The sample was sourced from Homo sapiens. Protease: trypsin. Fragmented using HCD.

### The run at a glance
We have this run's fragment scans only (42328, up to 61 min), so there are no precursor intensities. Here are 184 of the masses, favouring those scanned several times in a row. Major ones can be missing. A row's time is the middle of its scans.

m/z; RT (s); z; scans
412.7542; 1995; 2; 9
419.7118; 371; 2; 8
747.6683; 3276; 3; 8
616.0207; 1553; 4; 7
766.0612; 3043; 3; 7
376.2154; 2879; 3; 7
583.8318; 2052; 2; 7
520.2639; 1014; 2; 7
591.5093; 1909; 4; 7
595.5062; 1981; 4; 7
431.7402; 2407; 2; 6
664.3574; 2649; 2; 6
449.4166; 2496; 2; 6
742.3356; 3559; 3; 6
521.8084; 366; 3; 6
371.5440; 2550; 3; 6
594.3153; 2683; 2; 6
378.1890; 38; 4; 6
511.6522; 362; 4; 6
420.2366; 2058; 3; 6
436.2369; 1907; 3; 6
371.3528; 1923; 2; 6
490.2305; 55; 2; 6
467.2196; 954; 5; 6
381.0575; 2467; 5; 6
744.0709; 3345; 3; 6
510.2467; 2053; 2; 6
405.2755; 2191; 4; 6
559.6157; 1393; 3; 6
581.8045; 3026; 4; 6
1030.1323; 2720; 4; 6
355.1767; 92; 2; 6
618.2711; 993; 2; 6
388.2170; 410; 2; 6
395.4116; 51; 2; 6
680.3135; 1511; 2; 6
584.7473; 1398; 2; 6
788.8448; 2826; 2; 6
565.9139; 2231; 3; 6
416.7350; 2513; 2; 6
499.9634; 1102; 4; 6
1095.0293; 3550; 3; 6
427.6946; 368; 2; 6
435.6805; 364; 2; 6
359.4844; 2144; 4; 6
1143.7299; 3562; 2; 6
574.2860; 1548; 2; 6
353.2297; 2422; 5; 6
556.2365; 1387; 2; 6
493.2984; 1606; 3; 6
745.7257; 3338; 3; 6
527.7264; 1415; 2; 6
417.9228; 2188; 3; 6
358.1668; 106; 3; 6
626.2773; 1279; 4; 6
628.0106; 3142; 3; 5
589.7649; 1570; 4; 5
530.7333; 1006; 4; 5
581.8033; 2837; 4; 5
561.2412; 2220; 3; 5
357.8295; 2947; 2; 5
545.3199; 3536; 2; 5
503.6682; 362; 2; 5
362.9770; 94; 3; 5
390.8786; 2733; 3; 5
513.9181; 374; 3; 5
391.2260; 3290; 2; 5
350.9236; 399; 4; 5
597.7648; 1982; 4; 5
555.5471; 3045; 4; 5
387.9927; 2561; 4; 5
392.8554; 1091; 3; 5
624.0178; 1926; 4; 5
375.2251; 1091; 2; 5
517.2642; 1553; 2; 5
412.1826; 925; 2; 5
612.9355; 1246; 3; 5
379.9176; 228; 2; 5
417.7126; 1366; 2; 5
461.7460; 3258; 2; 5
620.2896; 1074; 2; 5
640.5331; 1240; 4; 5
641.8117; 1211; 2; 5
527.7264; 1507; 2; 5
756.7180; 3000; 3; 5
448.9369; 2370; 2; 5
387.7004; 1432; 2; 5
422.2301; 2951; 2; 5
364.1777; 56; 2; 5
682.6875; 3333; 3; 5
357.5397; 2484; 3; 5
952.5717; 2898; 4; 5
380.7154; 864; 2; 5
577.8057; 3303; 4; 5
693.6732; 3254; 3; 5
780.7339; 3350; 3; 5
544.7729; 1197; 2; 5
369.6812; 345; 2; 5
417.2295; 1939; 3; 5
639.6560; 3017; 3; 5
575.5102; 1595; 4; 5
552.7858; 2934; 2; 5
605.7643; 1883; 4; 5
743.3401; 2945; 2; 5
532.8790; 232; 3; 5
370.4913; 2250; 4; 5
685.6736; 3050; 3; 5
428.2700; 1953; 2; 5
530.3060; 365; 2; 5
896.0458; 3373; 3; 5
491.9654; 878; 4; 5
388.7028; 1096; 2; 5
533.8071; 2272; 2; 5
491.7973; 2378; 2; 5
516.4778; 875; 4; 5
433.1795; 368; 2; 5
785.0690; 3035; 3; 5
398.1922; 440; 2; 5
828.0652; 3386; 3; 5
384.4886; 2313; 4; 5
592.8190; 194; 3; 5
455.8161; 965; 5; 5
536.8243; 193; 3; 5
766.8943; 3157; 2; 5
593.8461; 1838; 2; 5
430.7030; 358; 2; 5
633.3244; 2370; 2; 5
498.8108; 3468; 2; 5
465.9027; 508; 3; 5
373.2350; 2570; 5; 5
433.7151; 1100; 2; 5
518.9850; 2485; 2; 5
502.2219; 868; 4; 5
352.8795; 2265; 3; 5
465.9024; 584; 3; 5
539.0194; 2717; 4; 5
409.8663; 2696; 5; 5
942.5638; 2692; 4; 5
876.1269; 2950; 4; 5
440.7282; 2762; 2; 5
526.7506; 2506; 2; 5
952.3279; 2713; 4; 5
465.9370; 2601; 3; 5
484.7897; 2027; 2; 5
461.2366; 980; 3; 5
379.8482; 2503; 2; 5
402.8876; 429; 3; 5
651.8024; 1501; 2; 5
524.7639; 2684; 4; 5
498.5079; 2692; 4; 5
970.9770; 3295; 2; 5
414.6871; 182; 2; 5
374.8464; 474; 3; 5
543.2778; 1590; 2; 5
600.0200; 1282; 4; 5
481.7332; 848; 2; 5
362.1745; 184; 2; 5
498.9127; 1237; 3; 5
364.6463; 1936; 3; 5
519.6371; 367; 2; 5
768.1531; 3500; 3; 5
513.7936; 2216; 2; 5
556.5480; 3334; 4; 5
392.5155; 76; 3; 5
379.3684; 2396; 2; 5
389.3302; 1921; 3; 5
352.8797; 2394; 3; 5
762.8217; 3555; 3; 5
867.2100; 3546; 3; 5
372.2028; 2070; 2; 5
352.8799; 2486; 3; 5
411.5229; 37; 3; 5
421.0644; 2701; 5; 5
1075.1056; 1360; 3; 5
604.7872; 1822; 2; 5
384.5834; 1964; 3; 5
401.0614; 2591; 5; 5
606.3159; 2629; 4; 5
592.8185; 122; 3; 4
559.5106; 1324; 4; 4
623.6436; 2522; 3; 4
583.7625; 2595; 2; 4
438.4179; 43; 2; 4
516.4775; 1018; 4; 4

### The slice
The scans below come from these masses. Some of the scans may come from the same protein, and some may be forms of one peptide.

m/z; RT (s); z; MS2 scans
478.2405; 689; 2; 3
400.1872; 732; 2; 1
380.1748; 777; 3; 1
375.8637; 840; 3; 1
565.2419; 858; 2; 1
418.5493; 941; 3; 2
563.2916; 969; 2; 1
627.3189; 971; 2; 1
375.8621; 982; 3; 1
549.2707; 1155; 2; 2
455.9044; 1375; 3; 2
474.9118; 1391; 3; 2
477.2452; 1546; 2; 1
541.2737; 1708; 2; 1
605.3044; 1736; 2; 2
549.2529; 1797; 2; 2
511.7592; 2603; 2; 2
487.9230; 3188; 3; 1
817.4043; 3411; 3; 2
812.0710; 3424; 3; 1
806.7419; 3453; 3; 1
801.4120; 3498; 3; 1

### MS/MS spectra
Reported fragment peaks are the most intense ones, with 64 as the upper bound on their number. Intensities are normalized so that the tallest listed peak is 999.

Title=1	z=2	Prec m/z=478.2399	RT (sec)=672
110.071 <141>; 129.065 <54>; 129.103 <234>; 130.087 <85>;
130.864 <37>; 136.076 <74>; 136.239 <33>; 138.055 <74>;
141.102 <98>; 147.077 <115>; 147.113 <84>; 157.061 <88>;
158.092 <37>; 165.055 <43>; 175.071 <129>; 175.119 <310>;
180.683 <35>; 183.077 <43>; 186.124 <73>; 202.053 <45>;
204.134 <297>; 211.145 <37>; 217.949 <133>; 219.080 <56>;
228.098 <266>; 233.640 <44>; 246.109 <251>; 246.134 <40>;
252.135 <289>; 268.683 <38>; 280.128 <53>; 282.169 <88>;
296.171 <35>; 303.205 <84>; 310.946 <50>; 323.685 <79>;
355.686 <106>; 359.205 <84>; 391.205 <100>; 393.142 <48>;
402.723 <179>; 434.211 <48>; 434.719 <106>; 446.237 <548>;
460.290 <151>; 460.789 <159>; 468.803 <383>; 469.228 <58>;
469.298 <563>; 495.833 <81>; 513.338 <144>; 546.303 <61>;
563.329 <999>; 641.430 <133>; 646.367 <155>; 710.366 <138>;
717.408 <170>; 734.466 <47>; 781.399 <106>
Proposed peptide: SSAM[+15.9949]PYKR
Certainty: 99%
Other possibilities: none
From: Adenylosuccinate lyase (ADSL, P30566)
Annotation: 136.076 = Imm-Y, 147.077 = a2+, 157.061 = b2-H2O+, 158.092 = y1-NH3+, 175.071 = b2+, 175.119 = y1+, 228.098 = b3-H2O+, 246.109 = b3+, 282.169 = y4++, 323.685 = y5-CH4SO++, 355.686 = y5++, 359.205 = y6-CH4SO++, 391.205 = y6++, 393.142 = b4+, 402.723 = y7-CH4SO++, 434.719 = y7++, 446.237 = parent-CH4SO++, 469.228 = parent-H2O++, 546.303 = y4-NH3+, 563.329 = y4+, 646.367 = y5-CH4SO+, 710.366 = y5+, 717.408 = y6-CH4SO+, 781.399 = y6+

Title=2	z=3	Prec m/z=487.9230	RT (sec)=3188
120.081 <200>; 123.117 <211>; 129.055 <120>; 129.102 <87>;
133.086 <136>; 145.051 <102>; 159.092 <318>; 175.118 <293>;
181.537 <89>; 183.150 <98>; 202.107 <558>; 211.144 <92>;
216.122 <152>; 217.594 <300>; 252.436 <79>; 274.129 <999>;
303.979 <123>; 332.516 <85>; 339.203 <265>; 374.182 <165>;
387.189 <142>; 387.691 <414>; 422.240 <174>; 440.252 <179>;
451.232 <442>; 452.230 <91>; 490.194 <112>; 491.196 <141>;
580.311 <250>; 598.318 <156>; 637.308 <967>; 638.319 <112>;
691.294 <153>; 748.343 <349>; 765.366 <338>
Proposed peptide: PLQTASVQWFER
Certainty: 99%
Other possibilities: none
From: Adenylosuccinate lyase (ADSL, P30566)
Annotation: 120.081 = Imm-F, 159.092 = Imm-W, 175.118 = y1+, 183.150 = a2+, 211.144 = b2+, 339.203 = b3+, 374.182 = y5-H2O++, 422.240 = b4-H2O+, 440.252 = b4+, 451.232 = y3+, 580.311 = b6-H2O+, 598.318 = b6+, 637.308 = y4+, 748.343 = y5-NH3+, 765.366 = y5+

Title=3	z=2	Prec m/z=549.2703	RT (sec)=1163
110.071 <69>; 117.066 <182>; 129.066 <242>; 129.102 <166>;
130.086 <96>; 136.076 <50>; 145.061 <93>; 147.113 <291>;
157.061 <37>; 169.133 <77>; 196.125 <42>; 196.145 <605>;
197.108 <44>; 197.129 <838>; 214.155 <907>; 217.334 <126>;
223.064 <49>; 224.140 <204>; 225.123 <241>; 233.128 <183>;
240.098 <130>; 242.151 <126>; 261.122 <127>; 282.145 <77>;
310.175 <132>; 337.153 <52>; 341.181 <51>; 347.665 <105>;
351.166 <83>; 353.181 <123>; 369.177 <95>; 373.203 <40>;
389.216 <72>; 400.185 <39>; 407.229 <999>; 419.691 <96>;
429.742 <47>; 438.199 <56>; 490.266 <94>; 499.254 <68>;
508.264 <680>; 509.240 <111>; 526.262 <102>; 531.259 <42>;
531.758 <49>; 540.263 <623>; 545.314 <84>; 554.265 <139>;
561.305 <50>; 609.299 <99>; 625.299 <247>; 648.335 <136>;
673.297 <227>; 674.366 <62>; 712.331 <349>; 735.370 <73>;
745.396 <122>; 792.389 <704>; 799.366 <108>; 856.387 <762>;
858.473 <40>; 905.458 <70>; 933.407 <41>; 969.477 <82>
Proposed peptide: QIGSSAM[+15.9949]PYK
Certainty: 99%
Other possibilities: none
From: Adenylosuccinate lyase (ADSL, P30566)
Annotation: 117.066 = internal GS-CO, 129.102 = y1-H2O+, 130.086 = y1-NH3+, 136.076 = Imm-Y, 145.061 = internal GS, 147.113 = y1+, 214.155 = a2+, 224.140 = b2-H2O+, 225.123 = b2-NH3+, 233.128 = internal PY-CO, 242.151 = b2+, 261.122 = internal PY, 282.145 = b3-NH3+, 310.175 = y2+, 347.665 = y6-H2O++, 369.177 = b4-NH3+, 389.216 = y3-H2O+, 400.185 = y7++, 407.229 = y3+, 419.691 = y8-H2O++, 490.266 = y4-CH4SO+, 526.262 = b6-H2O+, 540.263 = parent-H2O++, 554.265 = y4+, 561.305 = y5-CH4SO+, 625.299 = y5+, 648.335 = y6-CH4SO+, 673.297 = b7-H2O+, 712.331 = y6+, 735.370 = y7-CH4SO+, 792.389 = y8-CH4SO+, 799.366 = y7+, 856.387 = y8+, 933.407 = b9-H2O+, 969.477 = y9+

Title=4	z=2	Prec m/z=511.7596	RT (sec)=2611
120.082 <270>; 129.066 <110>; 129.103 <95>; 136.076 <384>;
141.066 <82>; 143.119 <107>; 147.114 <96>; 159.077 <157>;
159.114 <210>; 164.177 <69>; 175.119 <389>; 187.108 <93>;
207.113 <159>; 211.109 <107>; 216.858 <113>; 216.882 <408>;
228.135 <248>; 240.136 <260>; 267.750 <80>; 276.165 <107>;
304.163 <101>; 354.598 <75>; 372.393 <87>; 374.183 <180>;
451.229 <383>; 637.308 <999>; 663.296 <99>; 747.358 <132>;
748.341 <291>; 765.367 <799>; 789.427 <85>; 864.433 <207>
Against scan 2, the neutral mass is about 439.24 Da lighter. Shared peaks include that scan's y1+, y3+, y4+ and y5+. Moved by the same mass: scan 2's b6+ to 159.077 (b2+ here).
Proposed peptide: ASVQWFER
Certainty: 99%
Other possibilities: none
From: Adenylosuccinate lyase (ADSL, P30566)
Annotation: 120.082 = Imm-F, 141.066 = b2-H2O+, 159.077 = b2+, 159.114 = internal SV-CO, 175.119 = y1+, 187.108 = internal SV, 228.135 = internal VQ, 240.136 = b3-H2O+, 304.163 = y2+, 374.183 = y5-H2O++, 451.229 = y3+, 637.308 = y4+, 747.358 = y5-H2O+, 748.341 = y5-NH3+, 765.367 = y5+, 864.433 = y6+

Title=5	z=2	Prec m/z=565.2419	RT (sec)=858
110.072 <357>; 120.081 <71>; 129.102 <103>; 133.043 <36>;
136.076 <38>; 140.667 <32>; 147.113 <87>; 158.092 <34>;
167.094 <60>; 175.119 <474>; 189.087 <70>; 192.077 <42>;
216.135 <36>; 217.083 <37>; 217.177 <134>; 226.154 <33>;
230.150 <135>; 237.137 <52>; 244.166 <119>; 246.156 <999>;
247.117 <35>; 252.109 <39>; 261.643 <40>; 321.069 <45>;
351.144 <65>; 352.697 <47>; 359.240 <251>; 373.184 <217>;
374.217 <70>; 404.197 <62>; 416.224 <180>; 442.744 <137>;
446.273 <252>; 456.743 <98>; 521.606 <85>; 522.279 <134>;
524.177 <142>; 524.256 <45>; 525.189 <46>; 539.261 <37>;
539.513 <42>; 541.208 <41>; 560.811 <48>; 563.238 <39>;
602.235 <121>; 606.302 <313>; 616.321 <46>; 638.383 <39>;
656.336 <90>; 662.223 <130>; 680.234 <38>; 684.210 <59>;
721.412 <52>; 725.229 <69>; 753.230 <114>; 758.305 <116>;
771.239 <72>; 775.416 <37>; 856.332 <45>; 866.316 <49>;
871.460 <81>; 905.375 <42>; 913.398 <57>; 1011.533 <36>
Proposed peptide: SERC[+47.9847]C[+57.0215]SLAR
Certainty: 90%
Other possibilities: none
From: Adenylosuccinate lyase (ADSL, P30566)
Annotation: 133.043 = Imm-C(cam), 158.092 = y1-NH3+, 175.119 = y1+, 189.087 = a2+, 217.083 = b2+, 246.156 = y2+, 359.240 = y3+, 373.184 = b3+, 446.273 = y4+, 524.177 = b4+, 606.302 = y5+, 684.210 = b5+, 753.230 = b6-H2O+, 771.239 = b6+, 866.316 = b7-H2O+, 913.398 = y7+

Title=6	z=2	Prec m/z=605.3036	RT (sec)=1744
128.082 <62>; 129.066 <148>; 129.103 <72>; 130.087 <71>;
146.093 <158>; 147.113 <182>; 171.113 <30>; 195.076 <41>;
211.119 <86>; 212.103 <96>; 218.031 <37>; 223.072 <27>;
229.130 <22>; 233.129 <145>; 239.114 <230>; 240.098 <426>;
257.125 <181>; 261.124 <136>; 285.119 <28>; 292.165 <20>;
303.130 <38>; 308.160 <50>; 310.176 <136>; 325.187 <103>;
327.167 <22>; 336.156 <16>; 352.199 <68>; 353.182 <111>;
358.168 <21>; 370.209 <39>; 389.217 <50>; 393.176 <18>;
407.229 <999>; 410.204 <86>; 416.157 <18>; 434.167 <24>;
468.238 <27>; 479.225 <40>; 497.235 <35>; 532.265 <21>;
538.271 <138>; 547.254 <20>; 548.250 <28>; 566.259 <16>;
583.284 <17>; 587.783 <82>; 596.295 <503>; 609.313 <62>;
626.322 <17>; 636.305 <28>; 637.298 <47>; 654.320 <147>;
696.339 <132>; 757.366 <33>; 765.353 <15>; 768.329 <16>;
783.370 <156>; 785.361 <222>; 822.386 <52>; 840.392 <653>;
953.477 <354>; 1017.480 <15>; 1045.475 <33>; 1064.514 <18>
Relative to scan 3, the neutral mass is about 112.07 Da heavier. Recurring here: scan 3's y1+, y2+ and y3+.
Proposed peptide: QQIGSSAMPYK
Certainty: 99%
Other possibilities: none
From: Adenylosuccinate lyase (ADSL, P30566)
Annotation: 129.103 = y1-H2O+, 130.087 = y1-NH3+, 147.113 = y1+, 171.113 = internal IG, 229.130 = a2+, 233.129 = internal PY-CO, 239.114 = b2-H2O+, 240.098 = b2-NH3+, 257.125 = b2+, 261.124 = internal PY, 292.165 = y2-H2O+, 303.130 = internal GSSA, 310.176 = y2+, 352.199 = b3-H2O+, 353.182 = b3-NH3+, 370.209 = b3+, 389.217 = y3-H2O+, 407.229 = y3+, 410.204 = b4-NH3+, 468.238 = y9-H2O++, 497.235 = b5-NH3+, 532.265 = y10-H2O++, 538.271 = y4+, 583.284 = b6-H2O+, 596.295 = parent-H2O++, 609.313 = y5+, 654.320 = b7-H2O+, 696.339 = y6+, 783.370 = y7+, 785.361 = b8-H2O+, 822.386 = y8-H2O+, 840.392 = y8+, 953.477 = y9+, 1045.475 = b10-H2O+, 1064.514 = y10-NH3+

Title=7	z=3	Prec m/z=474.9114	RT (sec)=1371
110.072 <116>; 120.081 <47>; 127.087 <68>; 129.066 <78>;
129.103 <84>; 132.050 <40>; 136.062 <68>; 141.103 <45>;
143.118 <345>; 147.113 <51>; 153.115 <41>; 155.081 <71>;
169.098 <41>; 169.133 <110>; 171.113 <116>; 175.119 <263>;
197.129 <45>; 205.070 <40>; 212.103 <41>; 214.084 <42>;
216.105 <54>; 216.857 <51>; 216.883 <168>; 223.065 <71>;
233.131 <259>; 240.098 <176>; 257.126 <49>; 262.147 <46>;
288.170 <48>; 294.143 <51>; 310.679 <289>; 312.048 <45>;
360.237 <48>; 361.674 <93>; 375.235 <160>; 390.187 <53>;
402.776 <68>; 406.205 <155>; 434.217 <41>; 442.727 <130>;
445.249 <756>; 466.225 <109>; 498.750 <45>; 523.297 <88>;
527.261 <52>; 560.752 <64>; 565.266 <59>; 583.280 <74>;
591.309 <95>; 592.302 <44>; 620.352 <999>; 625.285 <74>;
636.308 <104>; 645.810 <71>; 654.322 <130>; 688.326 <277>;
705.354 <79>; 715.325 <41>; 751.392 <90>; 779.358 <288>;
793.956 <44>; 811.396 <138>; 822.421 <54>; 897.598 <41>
Against scan 6, this peptide measures about 213.12 Da heavier. Shared peaks include that scan's b2+. Shifted by that mass: scan 6's y1+ to 360.237 (y2+ here), y2+ to 523.297 (y3+ here), y3+ to 620.352 (y4+ here), y4+ to 751.392 (y5+ here), y5+ to 822.421 (y6+ here).
Proposed peptide: QQIGSSAMPYK[+57.0215]R
Certainty: 90%
Other possibilities: none
From: Adenylosuccinate lyase (ADSL, P30566)
Annotation: 175.119 = y1+, 240.098 = b2-NH3+, 257.126 = b2+, 310.679 = y4++, 360.237 = y2+, 498.750 = y8++, 523.297 = y3+, 527.261 = y9++, 583.280 = b6-H2O+, 620.352 = y4+, 654.322 = b7-H2O+, 751.392 = y5+, 822.421 = y6+

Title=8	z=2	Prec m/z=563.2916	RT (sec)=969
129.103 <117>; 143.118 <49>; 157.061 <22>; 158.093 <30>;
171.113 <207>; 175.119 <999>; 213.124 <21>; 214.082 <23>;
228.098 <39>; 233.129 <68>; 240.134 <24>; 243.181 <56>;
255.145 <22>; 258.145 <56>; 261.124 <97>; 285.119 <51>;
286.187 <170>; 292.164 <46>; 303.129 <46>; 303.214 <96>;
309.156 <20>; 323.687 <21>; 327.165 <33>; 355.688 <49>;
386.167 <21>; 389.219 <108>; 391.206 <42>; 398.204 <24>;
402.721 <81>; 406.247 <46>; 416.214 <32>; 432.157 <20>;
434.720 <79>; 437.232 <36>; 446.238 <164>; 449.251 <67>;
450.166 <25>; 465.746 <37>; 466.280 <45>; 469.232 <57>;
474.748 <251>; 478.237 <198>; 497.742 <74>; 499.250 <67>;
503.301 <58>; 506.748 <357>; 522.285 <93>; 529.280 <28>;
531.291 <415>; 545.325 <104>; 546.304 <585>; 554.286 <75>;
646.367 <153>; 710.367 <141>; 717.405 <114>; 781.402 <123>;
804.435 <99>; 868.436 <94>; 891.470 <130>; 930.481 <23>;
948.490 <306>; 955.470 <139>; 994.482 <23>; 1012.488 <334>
Against scan 1, the neutral mass is about 170.10 Da heavier. The peaks in common include that scan's y1+, y5+, y5++, y6+, y6++ and y7++. Shifted by that mass: scan 1's b3+ to 416.214 (b5+ here).
Proposed peptide: IGSSAM[+15.9949]PYKR
Certainty: 98%
Other possibilities: none
From: Adenylosuccinate lyase (ADSL, P30566)
Annotation: 143.118 = a2+, 158.093 = y1-NH3+, 171.113 = b2+, 175.119 = y1+, 233.129 = internal PY-CO, 240.134 = b3-H2O+, 258.145 = b3+, 261.124 = internal PY, 286.187 = y2-NH3+, 292.164 = internal YK, 303.129 = internal GSSA, 303.214 = y2+, 323.687 = y5-CH4SO++, 327.165 = b4-H2O+, 355.688 = y5++, 389.219 = internal PYK, 391.206 = y6++, 398.204 = b5-H2O+, 402.721 = y7-CH4SO++, 416.214 = b5+, 434.720 = y7++, 446.238 = y8-CH4SO++, 449.251 = y3-NH3+, 466.280 = y3+, 469.232 = y8-H2O++, 474.748 = y9-CH4SO++, 478.237 = y8++, 497.742 = y9-H2O++, 499.250 = b6-CH4SO+, 506.748 = y9++, 531.291 = parent-CH4SO++, 546.304 = y4-NH3+, 554.286 = parent-H2O++, 646.367 = y5-CH4SO+, 710.367 = y5+, 717.405 = y6-CH4SO+, 781.402 = y6+, 804.435 = y7-CH4SO+, 868.436 = y7+, 891.470 = y8-CH4SO+, 948.490 = y9-CH4SO+, 955.470 = y8+, 994.482 = y9-H2O+, 1012.488 = y9+

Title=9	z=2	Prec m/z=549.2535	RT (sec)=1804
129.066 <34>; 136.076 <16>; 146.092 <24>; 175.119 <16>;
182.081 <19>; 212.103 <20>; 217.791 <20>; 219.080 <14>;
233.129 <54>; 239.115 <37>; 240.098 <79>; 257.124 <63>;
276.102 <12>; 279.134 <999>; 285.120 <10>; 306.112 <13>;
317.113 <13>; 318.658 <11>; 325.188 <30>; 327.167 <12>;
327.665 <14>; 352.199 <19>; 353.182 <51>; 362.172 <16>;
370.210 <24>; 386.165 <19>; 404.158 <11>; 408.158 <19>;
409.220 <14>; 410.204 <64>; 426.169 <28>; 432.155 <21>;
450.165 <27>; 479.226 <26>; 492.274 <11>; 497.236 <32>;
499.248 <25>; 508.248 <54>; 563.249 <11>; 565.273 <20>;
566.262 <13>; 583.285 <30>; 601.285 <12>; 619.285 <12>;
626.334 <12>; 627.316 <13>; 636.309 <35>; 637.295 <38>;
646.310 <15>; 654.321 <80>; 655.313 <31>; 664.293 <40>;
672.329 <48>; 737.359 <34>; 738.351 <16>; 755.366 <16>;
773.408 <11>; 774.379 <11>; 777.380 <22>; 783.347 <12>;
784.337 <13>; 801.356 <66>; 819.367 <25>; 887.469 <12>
Against scan 6, the neutral mass is about 112.10 Da lighter. Recurring here: scan 6's b2+ and b3+. Shifted by that mass: scan 6's y4+ to 426.169 (y3+ here).
Proposed peptide: QQIGSSAM[+15.9949]PY
Certainty: 99%
Other possibilities: none
From: Adenylosuccinate lyase (ADSL, P30566)
Annotation: 136.076 = Imm-Y, 182.081 = y1+, 219.080 = internal AM[+15.9949], 239.115 = b2-H2O+, 240.098 = b2-NH3+, 257.124 = b2+, 279.134 = y2+, 306.112 = internal SAM[+15.9949], 352.199 = b3-H2O+, 353.182 = b3-NH3+, 362.172 = y3-CH4SO+, 370.210 = b3+, 408.158 = y3-H2O+, 409.220 = b4-H2O+, 410.204 = b4-NH3+, 426.169 = y3+, 497.236 = b5-NH3+, 583.285 = b6-H2O+, 654.321 = b7-H2O+, 664.293 = y7-CH4SO+, 672.329 = b7+, 755.366 = b8-CH4SO+, 777.380 = y8-CH4SO+, 801.356 = b8-H2O+, 819.367 = b8+

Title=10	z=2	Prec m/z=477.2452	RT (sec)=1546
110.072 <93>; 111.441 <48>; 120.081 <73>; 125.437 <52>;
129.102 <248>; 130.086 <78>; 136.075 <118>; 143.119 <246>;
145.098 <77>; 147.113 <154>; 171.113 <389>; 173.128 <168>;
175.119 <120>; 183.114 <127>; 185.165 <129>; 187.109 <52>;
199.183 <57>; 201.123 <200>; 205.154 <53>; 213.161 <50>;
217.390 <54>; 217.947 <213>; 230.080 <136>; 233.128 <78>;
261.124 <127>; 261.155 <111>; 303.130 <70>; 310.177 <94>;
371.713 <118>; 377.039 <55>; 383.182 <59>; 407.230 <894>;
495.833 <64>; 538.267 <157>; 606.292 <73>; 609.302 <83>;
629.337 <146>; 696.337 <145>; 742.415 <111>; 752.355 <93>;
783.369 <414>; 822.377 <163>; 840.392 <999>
Against scan 6, the neutral mass is about 256.12 Da lighter. Shared peaks include that scan's y1+, y2+, y3+, y4+, y5+, y6+, y7+ and y8+.
Proposed peptide: IGSSAMPYK
Certainty: 99%
Other possibilities: none
From: Adenylosuccinate lyase (ADSL, P30566)
Annotation: 129.102 = y1-H2O+, 130.086 = y1-NH3+, 136.075 = Imm-Y, 143.119 = a2+, 147.113 = y1+, 171.113 = b2+, 261.124 = y4-NH3++, 303.130 = internal GSSA, 310.177 = y2+, 383.182 = y7-H2O++, 407.230 = y3+, 538.267 = y4+, 609.302 = y5+, 696.337 = y6+, 783.369 = y7+, 822.377 = y8-H2O+, 840.392 = y8+

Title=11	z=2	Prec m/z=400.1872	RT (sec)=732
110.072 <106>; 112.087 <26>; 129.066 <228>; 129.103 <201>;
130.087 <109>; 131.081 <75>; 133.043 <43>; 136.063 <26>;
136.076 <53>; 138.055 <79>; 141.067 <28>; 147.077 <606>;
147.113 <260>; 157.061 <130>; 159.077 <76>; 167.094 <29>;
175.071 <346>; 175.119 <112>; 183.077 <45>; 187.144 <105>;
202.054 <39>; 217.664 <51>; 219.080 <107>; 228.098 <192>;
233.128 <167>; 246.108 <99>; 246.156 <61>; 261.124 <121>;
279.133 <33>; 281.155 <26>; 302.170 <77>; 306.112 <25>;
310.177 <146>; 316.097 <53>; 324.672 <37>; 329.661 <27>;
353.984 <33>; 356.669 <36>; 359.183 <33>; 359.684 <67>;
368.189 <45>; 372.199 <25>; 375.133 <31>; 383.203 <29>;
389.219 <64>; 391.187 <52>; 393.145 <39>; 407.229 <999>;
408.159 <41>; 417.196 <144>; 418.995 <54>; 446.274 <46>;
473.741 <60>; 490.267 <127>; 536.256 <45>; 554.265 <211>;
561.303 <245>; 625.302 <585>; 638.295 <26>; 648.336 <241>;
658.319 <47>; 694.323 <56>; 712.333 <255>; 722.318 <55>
Against scan 1, this peptide measures about 156.11 Da lighter. Shared peaks include that scan's b2+, b3+ and b4+. Shifted by that mass, divided by the ion's charge: that scan's y4+ to 407.229 (y3+ here), y5+ to 554.265 (y4+ here), y6+ to 625.302 (y5+ here), y7++ to 356.669 (y6++ here).
Proposed peptide: SSAM[+15.9949]PYK
Certainty: 99%
Other possibilities: none
From: Adenylosuccinate lyase (ADSL, P30566)
Annotation: 129.103 = y1-H2O+, 130.087 = y1-NH3+, 131.081 = internal SA-CO, 136.076 = Imm-Y, 141.067 = internal SA-H2O, 147.077 = a2+, 147.113 = y1+, 157.061 = b2-H2O+, 159.077 = internal SA, 175.071 = b2+, 219.080 = internal AM[+15.9949], 228.098 = b3-H2O+, 233.128 = internal PY-CO, 246.108 = b3+, 261.124 = internal PY, 306.112 = internal SAM[+15.9949], 310.177 = y2+, 324.672 = y6-CH4SO++, 356.669 = y6++, 368.189 = parent-CH4SO++, 375.133 = b4-H2O+, 389.219 = y3-H2O+, 393.145 = b4+, 407.229 = y3+, 408.159 = internal M[+15.9949]PY, 490.267 = y4-CH4SO+, 536.256 = y4-H2O+, 554.265 = y4+, 561.303 = y5-CH4SO+, 625.302 = y5+, 648.336 = y6-CH4SO+, 694.323 = y6-H2O+, 712.333 = y6+

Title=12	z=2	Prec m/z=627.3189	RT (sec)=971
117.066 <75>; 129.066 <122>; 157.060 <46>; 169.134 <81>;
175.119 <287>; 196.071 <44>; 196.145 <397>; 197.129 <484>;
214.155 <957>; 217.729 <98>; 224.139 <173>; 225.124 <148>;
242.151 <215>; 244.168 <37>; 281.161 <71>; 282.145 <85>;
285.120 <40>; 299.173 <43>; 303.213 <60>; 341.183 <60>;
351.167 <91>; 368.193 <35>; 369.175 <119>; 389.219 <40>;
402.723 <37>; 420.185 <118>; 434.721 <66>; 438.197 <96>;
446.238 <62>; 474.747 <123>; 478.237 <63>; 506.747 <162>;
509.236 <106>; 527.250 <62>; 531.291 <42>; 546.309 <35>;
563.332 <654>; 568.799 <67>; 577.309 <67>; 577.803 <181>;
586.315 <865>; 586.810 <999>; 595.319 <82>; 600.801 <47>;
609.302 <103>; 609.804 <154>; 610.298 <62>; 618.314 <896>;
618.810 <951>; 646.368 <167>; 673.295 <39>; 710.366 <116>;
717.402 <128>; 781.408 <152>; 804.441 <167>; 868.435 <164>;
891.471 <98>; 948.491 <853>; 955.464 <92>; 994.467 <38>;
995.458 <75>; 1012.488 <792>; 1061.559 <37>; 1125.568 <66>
Compared with scan 8, this peptide measures about 128.05 Da heavier. Recurring here: scan 8's y5+, y6+, y7+, y7++, y8+, y8++, y9+ and y9++. Moved by the same mass: scan 8's b2+ to 299.173 (b3+ here).
Proposed peptide: QIGSSAM[+15.9949]PYKR
Certainty: 99%
Other possibilities: none
From: Adenylosuccinate lyase (ADSL, P30566)
Annotation: 175.119 = y1+, 214.155 = a2+, 224.139 = b2-H2O+, 225.124 = b2-NH3+, 242.151 = b2+, 281.161 = b3-H2O+, 282.145 = b3-NH3+, 299.173 = b3+, 303.213 = y2+, 368.193 = b4-H2O+, 369.175 = b4-NH3+, 389.219 = internal PYK, 402.723 = y7-CH4SO++, 434.721 = y7++, 446.238 = y8-CH4SO++, 474.747 = y9-CH4SO++, 478.237 = y8++, 506.747 = y9++, 527.250 = b6-NH3+, 546.309 = y4-NH3+, 563.332 = y4+, 595.319 = parent-CH4SO++, 618.314 = parent-H2O++, 618.810 = parent-NH3++, 646.368 = y5-CH4SO+, 673.295 = b7-H2O+, 710.366 = y5+, 717.402 = y6-CH4SO+, 781.408 = y6+, 804.441 = y7-CH4SO+, 868.435 = y7+, 891.471 = y8-CH4SO+, 948.491 = y9-CH4SO+, 955.464 = y8+, 995.458 = y9-NH3+, 1012.488 = y9+, 1125.568 = y10+

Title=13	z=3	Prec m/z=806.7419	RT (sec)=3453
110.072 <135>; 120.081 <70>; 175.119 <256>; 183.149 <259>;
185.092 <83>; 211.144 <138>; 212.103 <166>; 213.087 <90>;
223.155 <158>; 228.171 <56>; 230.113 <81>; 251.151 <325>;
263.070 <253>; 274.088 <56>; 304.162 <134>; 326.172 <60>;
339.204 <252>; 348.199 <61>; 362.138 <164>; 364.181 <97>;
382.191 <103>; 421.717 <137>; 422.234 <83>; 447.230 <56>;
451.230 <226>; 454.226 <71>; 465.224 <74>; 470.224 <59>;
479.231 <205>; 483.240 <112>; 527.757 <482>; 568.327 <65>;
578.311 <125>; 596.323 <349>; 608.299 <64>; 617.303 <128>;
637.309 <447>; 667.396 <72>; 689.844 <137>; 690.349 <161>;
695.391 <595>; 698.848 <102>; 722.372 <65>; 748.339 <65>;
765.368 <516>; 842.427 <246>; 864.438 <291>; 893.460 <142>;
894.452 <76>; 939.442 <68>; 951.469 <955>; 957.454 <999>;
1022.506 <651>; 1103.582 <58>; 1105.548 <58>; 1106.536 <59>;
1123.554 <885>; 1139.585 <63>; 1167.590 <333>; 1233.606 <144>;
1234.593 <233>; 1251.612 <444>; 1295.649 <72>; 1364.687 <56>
Relative to scan 2, this peptide measures about 956.46 Da heavier. The peaks in common include scan 2's y1+, y3+, y4+ and y5+. Shifted by that mass: that scan's b2+ to 1167.590 (b10+ here), b3+ to 1295.649 (b11+ here).
Proposed peptide: HLMTLVM[+15.9949]DPLQTASVQWFER
Certainty: 99%
Other possibilities: none
From: Adenylosuccinate lyase (ADSL, P30566)
Annotation: 110.072 = Imm-H, 120.081 = Imm-F, 175.119 = y1+, 183.149 = internal PL-CO, 185.092 = internal DP-CO, 211.144 = internal PL, 212.103 = internal QT-H2O, 213.087 = internal DP, 223.155 = a2+, 230.113 = internal QT, 251.151 = b2+, 263.070 = internal M[+15.9949]D, 304.162 = y2+, 326.172 = internal DPL, 339.204 = internal PLQ, 348.199 = b6++, 362.138 = internal VM[+15.9949]D, 364.181 = b3-H2O+, 382.191 = b3+, 421.717 = b7++, 451.230 = y3+, 465.224 = b4-H2O+, 470.224 = b8-H2O++, 479.231 = b8++, 483.240 = b4+, 527.757 = b9++, 568.327 = a5+, 578.311 = b5-H2O+, 596.323 = b5+, 617.303 = y10-H2O++, 637.309 = y4+, 667.396 = a6+, 689.844 = b12-H2O++, 690.349 = b12-H2O++ 13C, 695.391 = b6+, 698.848 = b12++, 722.372 = y12-H2O++, 748.339 = y5-NH3+, 765.368 = y5+, 842.427 = b7+, 864.438 = y6+, 893.460 = b8-CH4SO+, 939.442 = b8-H2O+, 951.469 = y7+, 957.454 = b8+, 1022.506 = y8+, 1105.548 = y9-H2O+, 1106.536 = y9-NH3+, 1123.554 = y9+, 1167.590 = b10+, 1233.606 = y10-H2O+, 1234.593 = y10-NH3+, 1251.612 = y10+, 1295.649 = b11+, 1364.687 = y11+

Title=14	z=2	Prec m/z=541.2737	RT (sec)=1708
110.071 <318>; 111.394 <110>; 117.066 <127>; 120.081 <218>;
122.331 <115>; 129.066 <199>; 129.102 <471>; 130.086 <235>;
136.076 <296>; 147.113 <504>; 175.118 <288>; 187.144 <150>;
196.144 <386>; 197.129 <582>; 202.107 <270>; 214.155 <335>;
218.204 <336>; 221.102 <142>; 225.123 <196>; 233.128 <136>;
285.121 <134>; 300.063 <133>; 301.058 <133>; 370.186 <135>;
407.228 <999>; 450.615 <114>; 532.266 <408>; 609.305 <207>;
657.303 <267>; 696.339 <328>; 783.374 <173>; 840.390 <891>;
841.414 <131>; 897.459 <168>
Relative to scan 3, this peptide measures about 15.99 Da lighter. Recurring here: that scan's y1+ and y3+. Moved by the same mass: scan 3's y5+ to 609.305, y6+ to 696.339, y7+ to 783.374, y8+ to 840.390.
Proposed peptide: QIGSSAMPYK
Certainty: 99%
Other possibilities: none
From: Adenylosuccinate lyase (ADSL, P30566)
Annotation: 129.102 = y1-H2O+, 130.086 = y1-NH3+, 136.076 = Imm-Y, 147.113 = y1+, 214.155 = a2+, 225.123 = b2-NH3+, 407.228 = y3+, 532.266 = parent-H2O++, 609.305 = y5+, 657.303 = b7-H2O+, 696.339 = y6+, 783.374 = y7+, 840.390 = y8+

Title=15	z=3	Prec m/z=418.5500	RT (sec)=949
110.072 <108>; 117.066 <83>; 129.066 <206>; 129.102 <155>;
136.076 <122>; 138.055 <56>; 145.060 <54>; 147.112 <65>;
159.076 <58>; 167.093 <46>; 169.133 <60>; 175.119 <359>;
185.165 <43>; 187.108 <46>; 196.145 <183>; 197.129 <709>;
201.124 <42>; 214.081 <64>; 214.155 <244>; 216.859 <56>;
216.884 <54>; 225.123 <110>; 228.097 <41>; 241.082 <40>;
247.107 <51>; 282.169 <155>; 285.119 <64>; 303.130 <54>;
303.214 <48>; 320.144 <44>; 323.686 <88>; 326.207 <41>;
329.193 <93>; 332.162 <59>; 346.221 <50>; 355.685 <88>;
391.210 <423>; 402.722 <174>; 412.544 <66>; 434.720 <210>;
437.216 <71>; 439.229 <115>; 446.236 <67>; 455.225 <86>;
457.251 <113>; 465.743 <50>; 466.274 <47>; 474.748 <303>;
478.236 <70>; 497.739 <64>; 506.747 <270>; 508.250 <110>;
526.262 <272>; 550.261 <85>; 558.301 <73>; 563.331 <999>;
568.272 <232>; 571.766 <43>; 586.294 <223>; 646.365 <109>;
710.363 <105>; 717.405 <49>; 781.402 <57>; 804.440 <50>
The same neutral mass as scan 12, in a different charge state and at about the same time. The peaks in common include scan 12's y1+, y2+, y4+, y5+, y6+, y7++, y8++ and y9++.
Proposed peptide: QIGSSAM[+15.9949]PYKR
Certainty: 99%
Other possibilities: none
From: Adenylosuccinate lyase (ADSL, P30566)
Annotation: 117.066 = internal GS-CO, 136.076 = Imm-Y, 145.060 = internal GS, 159.076 = internal SA, 175.119 = y1+, 214.155 = a2+, 225.123 = b2-NH3+, 282.169 = y4++, 303.130 = internal GSSA, 303.214 = y2+, 323.686 = y5-CH4SO++, 355.685 = y5++, 391.210 = y6++, 402.722 = y7-CH4SO++, 412.544 = parent-H2O+++, 434.720 = y7++, 446.236 = y8-CH4SO++, 455.225 = b5-H2O+, 466.274 = y3+, 474.748 = y9-CH4SO++, 478.236 = y8++, 497.739 = y9-H2O++, 506.747 = y9++, 526.262 = b6-H2O+, 563.331 = y4+, 646.365 = y5-CH4SO+, 710.363 = y5+, 717.405 = y6-CH4SO+, 781.402 = y6+, 804.440 = y7-CH4SO+

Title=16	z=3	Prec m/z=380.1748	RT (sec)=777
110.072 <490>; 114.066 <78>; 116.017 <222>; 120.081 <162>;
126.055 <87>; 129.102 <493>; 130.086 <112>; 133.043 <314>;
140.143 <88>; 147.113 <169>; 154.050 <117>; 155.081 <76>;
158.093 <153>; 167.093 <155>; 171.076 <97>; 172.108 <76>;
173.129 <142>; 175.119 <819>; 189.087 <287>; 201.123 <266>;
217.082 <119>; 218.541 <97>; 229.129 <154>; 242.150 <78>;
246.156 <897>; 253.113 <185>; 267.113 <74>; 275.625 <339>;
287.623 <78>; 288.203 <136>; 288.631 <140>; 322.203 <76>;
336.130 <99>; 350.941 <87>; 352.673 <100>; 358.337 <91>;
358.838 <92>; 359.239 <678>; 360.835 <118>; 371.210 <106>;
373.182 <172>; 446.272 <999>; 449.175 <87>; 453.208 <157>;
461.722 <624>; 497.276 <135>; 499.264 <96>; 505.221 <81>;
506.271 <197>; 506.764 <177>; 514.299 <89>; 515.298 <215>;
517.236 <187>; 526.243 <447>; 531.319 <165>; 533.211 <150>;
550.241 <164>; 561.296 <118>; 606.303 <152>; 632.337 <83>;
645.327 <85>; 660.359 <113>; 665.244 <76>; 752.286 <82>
Compared with scan 5, this peptide measures about 9.03 Da heavier. The peaks in common include scan 5's b2+, b3+, y1+, y2+, y3+, y4+ and y5+. Shifted by that mass: that scan's b4+ to 533.211.
Proposed peptide: SERC[+57.0215]C[+57.0215]SLAR
Certainty: 99%
Other possibilities: none
From: Adenylosuccinate lyase (ADSL, P30566)
Annotation: 133.043 = Imm-C(cam), 158.093 = y1-NH3+, 173.129 = internal SL-CO, 175.119 = y1+, 189.087 = a2+, 201.123 = internal SL, 217.082 = b2+, 229.129 = y2-NH3+, 246.156 = y2+, 267.113 = b4++, 359.239 = y3+, 373.182 = b3+, 446.272 = y4+, 453.208 = y7-NH3++, 461.722 = y7++, 505.221 = a4+, 517.236 = y8-H2O++, 526.243 = y8++, 533.211 = b4+, 606.303 = y5+

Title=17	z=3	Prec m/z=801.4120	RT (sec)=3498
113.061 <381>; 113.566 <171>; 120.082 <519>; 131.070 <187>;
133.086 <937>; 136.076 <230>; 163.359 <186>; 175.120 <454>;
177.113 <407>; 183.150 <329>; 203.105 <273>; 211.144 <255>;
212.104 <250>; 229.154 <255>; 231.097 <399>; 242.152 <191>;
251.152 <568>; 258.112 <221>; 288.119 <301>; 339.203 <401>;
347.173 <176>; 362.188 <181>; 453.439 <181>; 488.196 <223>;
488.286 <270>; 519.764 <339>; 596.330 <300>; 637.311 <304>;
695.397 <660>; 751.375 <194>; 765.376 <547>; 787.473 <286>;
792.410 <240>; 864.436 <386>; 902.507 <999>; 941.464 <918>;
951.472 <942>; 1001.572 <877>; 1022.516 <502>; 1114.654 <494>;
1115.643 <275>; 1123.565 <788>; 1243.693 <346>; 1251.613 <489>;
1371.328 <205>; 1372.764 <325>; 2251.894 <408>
Against scan 13, this peptide measures about 15.99 Da lighter. The peaks in common include that scan's y1+, y4+, y5+, y6+, y7+, y8+, y9+ and y10+. Moved by the same mass, divided by the ion's charge: that scan's b8+ to 941.464, b9++ to 519.764.
Proposed peptide: HLMTLVMDPLQTASVQWFER
Certainty: 99%
Other possibilities: none
From: Adenylosuccinate lyase (ADSL, P30566)
Annotation: 120.082 = Imm-F, 175.120 = y1+, 183.150 = internal PL-CO, 211.144 = internal PL, 242.152 = internal LQ, 251.152 = b2+, 339.203 = internal PLQ, 519.764 = b9++, 596.330 = b5+, 637.311 = y4+, 695.397 = b6+, 765.376 = y5+, 864.436 = y6+, 941.464 = b8+, 951.472 = y7+, 1022.516 = y8+, 1123.565 = y9+, 1251.613 = y10+

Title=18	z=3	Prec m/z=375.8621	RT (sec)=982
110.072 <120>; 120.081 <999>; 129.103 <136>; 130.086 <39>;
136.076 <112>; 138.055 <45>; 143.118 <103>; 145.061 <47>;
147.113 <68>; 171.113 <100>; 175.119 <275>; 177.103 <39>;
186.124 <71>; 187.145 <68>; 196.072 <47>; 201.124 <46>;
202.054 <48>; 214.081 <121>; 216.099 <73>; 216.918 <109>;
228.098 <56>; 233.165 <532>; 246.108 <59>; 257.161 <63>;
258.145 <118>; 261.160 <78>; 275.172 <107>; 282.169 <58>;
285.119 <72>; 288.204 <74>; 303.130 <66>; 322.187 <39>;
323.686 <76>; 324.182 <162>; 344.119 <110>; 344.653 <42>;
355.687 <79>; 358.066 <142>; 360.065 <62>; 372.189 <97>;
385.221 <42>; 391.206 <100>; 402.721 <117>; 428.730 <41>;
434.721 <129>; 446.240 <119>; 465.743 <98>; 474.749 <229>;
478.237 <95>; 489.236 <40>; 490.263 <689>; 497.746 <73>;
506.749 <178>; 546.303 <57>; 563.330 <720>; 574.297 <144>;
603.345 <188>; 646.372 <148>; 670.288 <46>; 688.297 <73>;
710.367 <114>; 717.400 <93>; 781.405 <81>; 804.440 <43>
Same neutral mass as scan 8, at another charge and at about the same time. The peaks in common include that scan's y1+, y5+, y5++, y6+, y6++, y7++, y8++ and y9++.
Proposed peptide: IGSSAM[+15.9949]PYKR
Certainty: 99%
Other possibilities: none
From: Adenylosuccinate lyase (ADSL, P30566)
Annotation: 136.076 = Imm-Y, 143.118 = a2+, 171.113 = b2+, 175.119 = y1+, 228.098 = internal SSA-H2O, 246.108 = internal SSA, 258.145 = b3+, 282.169 = y4++, 303.130 = internal GSSA, 323.686 = y5-CH4SO++, 355.687 = y5++, 391.206 = y6++, 402.721 = y7-CH4SO++, 434.721 = y7++, 446.240 = y8-CH4SO++, 474.749 = y9-CH4SO++, 478.237 = y8++, 497.746 = y9-H2O++, 506.749 = y9++, 546.303 = y4-NH3+, 563.330 = y4+, 646.372 = y5-CH4SO+, 710.367 = y5+, 717.400 = y6-CH4SO+, 781.405 = y6+, 804.440 = y7-CH4SO+

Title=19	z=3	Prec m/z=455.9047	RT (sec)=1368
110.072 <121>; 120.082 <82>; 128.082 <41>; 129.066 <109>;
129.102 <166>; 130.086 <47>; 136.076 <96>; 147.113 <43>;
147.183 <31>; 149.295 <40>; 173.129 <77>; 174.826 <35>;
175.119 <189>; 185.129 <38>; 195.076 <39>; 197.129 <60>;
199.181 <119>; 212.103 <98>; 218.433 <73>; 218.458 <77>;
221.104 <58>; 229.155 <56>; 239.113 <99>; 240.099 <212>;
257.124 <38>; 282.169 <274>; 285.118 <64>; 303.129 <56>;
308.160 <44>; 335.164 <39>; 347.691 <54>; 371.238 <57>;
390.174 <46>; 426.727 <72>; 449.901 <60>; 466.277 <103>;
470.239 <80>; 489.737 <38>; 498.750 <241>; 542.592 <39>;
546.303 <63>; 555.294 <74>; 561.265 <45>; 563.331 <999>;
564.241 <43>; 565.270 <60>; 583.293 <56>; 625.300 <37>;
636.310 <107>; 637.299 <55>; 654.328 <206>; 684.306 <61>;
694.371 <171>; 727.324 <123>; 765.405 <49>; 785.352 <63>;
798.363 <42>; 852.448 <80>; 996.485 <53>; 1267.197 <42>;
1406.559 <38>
Relative to scan 7, the neutral mass is about 57.02 Da lighter. Shared peaks include that scan's b2+ and y1+. Moved by the same mass, divided by the ion's charge: that scan's y3+ to 466.277, y4+ to 563.331, y4++ to 282.169, y5+ to 694.371, y6+ to 765.405.
Proposed peptide: QQIGSSAMPYKR
Certainty: 99%
Other possibilities: none
From: Adenylosuccinate lyase (ADSL, P30566)
Annotation: 136.076 = Imm-Y, 175.119 = y1+, 239.113 = b2-H2O+, 240.099 = b2-NH3+, 257.124 = b2+, 282.169 = y4++, 303.129 = internal GSSA, 347.691 = y5++, 426.727 = y7++, 449.901 = parent-H2O+++, 466.277 = y3+, 470.239 = y8++, 489.737 = y9-H2O++, 498.750 = y9++, 546.303 = y4-NH3+, 555.294 = y10++, 563.331 = y4+, 583.293 = b6-H2O+, 654.328 = b7-H2O+, 694.371 = y5+, 765.405 = y6+, 785.352 = b8-H2O+, 852.448 = y7+, 996.485 = y9+

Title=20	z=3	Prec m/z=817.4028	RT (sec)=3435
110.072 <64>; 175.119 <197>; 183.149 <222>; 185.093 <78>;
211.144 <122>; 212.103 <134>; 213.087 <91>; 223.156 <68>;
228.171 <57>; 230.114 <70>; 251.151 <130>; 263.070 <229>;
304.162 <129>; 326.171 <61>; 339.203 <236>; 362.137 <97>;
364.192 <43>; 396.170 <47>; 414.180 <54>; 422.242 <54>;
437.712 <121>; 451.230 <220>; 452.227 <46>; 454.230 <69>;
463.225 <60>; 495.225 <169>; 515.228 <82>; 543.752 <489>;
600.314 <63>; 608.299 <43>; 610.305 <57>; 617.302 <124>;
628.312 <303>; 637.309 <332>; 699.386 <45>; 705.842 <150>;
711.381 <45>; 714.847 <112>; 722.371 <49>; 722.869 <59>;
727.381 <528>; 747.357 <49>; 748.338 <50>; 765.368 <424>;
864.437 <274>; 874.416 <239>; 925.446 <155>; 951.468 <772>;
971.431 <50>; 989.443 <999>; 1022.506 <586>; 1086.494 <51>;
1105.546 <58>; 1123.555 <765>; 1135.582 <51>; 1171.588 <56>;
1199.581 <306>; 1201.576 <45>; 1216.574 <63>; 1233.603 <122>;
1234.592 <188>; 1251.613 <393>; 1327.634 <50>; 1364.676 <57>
Relative to scan 13, this peptide measures about 31.98 Da heavier. Recurring here: that scan's y3+, y4+, y5+, y6+, y7+, y8+, y9+ and y10+. Shifted by that mass, divided by the ion's charge: scan 13's b3+ to 414.180, b4+ to 515.228, b5+ to 628.312, b6+ to 727.381, b6++ to 364.192.
Proposed peptide: HLM[+31.9898]TLVM[+15.9949]DPLQTASVQWFER
Certainty: 90%
Other possibilities: none
From: Adenylosuccinate lyase (ADSL, P30566)
Annotation: 110.072 = Imm-H, 175.119 = y1+, 183.149 = internal PL-CO, 185.093 = internal DP-CO, 211.144 = internal PL, 212.103 = internal QT-H2O, 213.087 = internal DP, 223.156 = a2+, 230.114 = internal QT, 251.151 = b2+, 263.070 = internal M[+15.9949]D, 304.162 = y2+, 326.171 = internal DPL, 339.203 = internal PLQ, 362.137 = internal VM[+15.9949]D, 364.192 = b6++, 396.170 = b3-H2O+, 414.180 = b3+, 437.712 = b7++, 451.230 = y3+, 454.230 = internal DPLQ, 495.225 = b8++, 515.228 = b4+, 543.752 = b9++, 600.314 = a5+, 610.305 = b5-H2O+, 617.302 = y10-H2O++, 628.312 = b5+, 637.309 = y4+, 699.386 = a6+, 705.842 = b12-H2O++, 714.847 = b12++, 722.371 = y12-H2O++, 722.869 = y12-NH3++, 727.381 = b6+, 747.357 = y5-H2O+, 748.338 = y5-NH3+, 765.368 = y5+, 864.437 = y6+, 874.416 = b7+, 925.446 = b8-CH4SO+, 951.468 = y7+, 971.431 = b8-H2O+, 989.443 = b8+, 1022.506 = y8+, 1086.494 = b9+, 1105.546 = y9-H2O+, 1123.555 = y9+, 1135.582 = b10-CH4SO+, 1171.588 = a10+, 1199.581 = b10+, 1233.603 = y10-H2O+, 1234.592 = y10-NH3+, 1251.613 = y10+, 1327.634 = b11+

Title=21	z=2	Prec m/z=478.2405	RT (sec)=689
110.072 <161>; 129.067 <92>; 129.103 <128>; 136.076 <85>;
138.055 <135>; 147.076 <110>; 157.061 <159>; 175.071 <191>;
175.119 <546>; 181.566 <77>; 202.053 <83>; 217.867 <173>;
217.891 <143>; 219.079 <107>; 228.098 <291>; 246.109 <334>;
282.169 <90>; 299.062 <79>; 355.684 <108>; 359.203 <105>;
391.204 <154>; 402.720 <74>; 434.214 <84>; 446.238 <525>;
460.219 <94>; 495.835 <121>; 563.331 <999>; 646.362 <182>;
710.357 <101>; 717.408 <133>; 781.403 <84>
Same precursor as scan 1 and at about the same time. Recurring here: that scan's b3+, y1+, y4+, y4++, y5+, y5++, y6+ and y6++.
Proposed peptide: SSAM[+15.9949]PYKR
Certainty: 95%
Other possibilities: none
From: Adenylosuccinate lyase (ADSL, P30566)
Annotation: 136.076 = Imm-Y, 147.076 = a2+, 157.061 = b2-H2O+, 175.071 = b2+, 175.119 = y1+, 219.079 = internal AM[+15.9949], 228.098 = b3-H2O+, 246.109 = b3+, 282.169 = y4++, 355.684 = y5++, 359.203 = y6-CH4SO++, 391.204 = y6++, 446.238 = parent-CH4SO++, 563.331 = y4+, 710.357 = y5+, 717.408 = y6-CH4SO+, 781.403 = y6+

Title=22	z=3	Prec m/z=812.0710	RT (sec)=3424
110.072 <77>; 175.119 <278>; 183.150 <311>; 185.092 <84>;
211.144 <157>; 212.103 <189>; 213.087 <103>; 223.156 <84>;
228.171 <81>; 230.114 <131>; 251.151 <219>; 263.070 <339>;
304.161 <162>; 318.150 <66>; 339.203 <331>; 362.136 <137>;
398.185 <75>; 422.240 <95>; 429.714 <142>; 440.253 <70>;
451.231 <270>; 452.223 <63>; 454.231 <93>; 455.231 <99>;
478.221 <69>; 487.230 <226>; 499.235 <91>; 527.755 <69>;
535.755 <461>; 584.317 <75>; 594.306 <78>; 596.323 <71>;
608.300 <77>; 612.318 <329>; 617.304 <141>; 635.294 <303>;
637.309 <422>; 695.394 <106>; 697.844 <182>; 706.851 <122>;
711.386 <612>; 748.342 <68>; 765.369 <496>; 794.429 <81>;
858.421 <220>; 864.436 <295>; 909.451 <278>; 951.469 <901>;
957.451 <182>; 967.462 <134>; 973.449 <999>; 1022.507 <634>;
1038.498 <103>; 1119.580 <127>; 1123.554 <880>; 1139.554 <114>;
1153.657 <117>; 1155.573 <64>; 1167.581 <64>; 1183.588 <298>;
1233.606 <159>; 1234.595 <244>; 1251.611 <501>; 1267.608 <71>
Relative to scan 13, this peptide measures about 15.99 Da heavier. The peaks in common include scan 13's y3+, y4+, y5+, y6+, y7+, y8+, y9+ and y10+. Moved by the same mass: that scan's b3+ to 398.185, b4+ to 499.235, b5+ to 612.318, b6+ to 711.386, b7+ to 858.421.
Proposed peptide: HLM[+15.9949]TLVM[+15.9949]DPLQTASVQWFER
Certainty: 99%
Other possibilities: none
From: Adenylosuccinate lyase (ADSL, P30566)
Annotation: 110.072 = Imm-H, 175.119 = y1+, 183.150 = internal PL-CO, 185.092 = internal DP-CO, 211.144 = internal PL, 212.103 = internal QT-H2O, 213.087 = internal DP, 223.156 = a2+, 230.114 = internal QT, 251.151 = b2+, 263.070 = internal M[+15.9949]D, 304.161 = y2+, 339.203 = internal PLQ, 362.136 = internal VM[+15.9949]D, 398.185 = b3+, 429.714 = b7++, 440.253 = internal PLQT, 451.231 = y3+, 454.231 = internal DPLQ, 478.221 = b8-H2O++, 487.230 = b8++, 499.235 = b4+, 535.755 = b9++, 594.306 = b5-H2O+, 612.318 = b5+, 617.304 = y10-H2O++, 637.309 = y4+, 697.844 = b12-H2O++, 706.851 = b12++, 711.386 = b6+, 748.342 = y5-NH3+, 765.369 = y5+, 794.429 = b7-CH4SO+, 858.421 = b7+, 864.436 = y6+, 909.451 = b8-CH4SO+, 951.469 = y7+, 973.449 = b8+, 1022.507 = y8+, 1123.554 = y9+, 1183.588 = b10+, 1233.606 = y10-H2O+, 1234.595 = y10-NH3+, 1251.611 = y10+

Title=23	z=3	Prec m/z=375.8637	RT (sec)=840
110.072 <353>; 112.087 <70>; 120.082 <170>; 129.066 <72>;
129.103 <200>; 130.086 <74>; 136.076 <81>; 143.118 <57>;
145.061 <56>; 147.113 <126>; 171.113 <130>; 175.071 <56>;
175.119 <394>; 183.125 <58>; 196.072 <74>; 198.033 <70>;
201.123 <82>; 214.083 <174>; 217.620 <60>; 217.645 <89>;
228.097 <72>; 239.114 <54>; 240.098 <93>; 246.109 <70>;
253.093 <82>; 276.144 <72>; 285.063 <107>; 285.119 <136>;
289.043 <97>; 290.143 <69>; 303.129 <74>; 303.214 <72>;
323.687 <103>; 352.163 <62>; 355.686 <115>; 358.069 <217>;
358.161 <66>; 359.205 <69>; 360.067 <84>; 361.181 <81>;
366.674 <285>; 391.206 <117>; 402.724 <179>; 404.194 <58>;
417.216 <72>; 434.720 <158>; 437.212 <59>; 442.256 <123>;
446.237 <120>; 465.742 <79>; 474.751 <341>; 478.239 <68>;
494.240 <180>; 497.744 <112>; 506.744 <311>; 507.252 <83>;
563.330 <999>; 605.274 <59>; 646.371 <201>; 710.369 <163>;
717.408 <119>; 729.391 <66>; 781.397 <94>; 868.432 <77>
The same neutral mass as scan 8, in a different charge state, but 2 min earlier. Recurring here: that scan's y5+, y5++, y6+, y6++, y7+, y7++, y8++ and y9++.
Proposed peptide: IGSSAM[+15.9949]PYKR
Certainty: 99%
Other possibilities: none
From: Adenylosuccinate lyase (ADSL, P30566)
Annotation: 112.087 = Imm-R-NH3, 136.076 = Imm-Y, 143.118 = a2+, 171.113 = b2+, 175.119 = y1+, 228.097 = internal SSA-H2O, 246.109 = internal SSA, 303.129 = internal GSSA, 303.214 = y2+, 323.687 = y5-CH4SO++, 355.686 = y5++, 359.205 = y6-CH4SO++, 391.206 = y6++, 402.724 = y7-CH4SO++, 434.720 = y7++, 446.237 = y8-CH4SO++, 474.751 = y9-CH4SO++, 478.239 = y8++, 497.744 = y9-H2O++, 506.744 = y9++, 563.330 = y4+, 646.371 = y5-CH4SO+, 710.369 = y5+, 717.408 = y6-CH4SO+, 781.397 = y6+, 868.432 = y7+

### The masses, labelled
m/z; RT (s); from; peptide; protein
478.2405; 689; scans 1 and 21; SSAM[+15.9949]PYKR; ADSL
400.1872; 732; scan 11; SSAM[+15.9949]PYK; ADSL
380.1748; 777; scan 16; SERC[+57.0215]C[+57.0215]SLAR; ADSL
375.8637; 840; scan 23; IGSSAM[+15.9949]PYKR; ADSL
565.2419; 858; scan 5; SERC[+47.9847]C[+57.0215]SLAR; ADSL
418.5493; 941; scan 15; QIGSSAM[+15.9949]PYKR; ADSL
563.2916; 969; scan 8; IGSSAM[+15.9949]PYKR; ADSL
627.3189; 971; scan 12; QIGSSAM[+15.9949]PYKR; ADSL
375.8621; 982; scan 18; IGSSAM[+15.9949]PYKR; ADSL
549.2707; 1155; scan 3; QIGSSAM[+15.9949]PYK; ADSL
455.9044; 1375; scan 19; QQIGSSAMPYKR; ADSL
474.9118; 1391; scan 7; QQIGSSAMPYK[+57.0215]R; ADSL
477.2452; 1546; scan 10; IGSSAMPYK; ADSL
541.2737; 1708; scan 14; QIGSSAMPYK; ADSL
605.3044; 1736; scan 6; QQIGSSAMPYK; ADSL
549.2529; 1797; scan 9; QQIGSSAM[+15.9949]PY; ADSL
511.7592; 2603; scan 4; ASVQWFER; ADSL
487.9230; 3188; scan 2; PLQTASVQWFER; ADSL
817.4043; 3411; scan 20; HLM[+31.9898]TLVM[+15.9949]DPLQTASVQWFER; ADSL
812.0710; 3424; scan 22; HLM[+15.9949]TLVM[+15.9949]DPLQTASVQWFER; ADSL
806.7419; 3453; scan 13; HLMTLVM[+15.9949]DPLQTASVQWFER; ADSL
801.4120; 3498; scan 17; HLMTLVMDPLQTASVQWFER; ADSL

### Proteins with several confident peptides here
- Scans 1, 2, 3, 4, 5, 6, 7, 8, 9, 10, 11, 12, 13, 14, 15, 16, 17, 18, 19, 20, 21, 22 and 23: 13 peptides of Adenylosuccinate lyase (ADSL, P30566). These scans cover residues 285-296 and 301-329 of its 484 residues.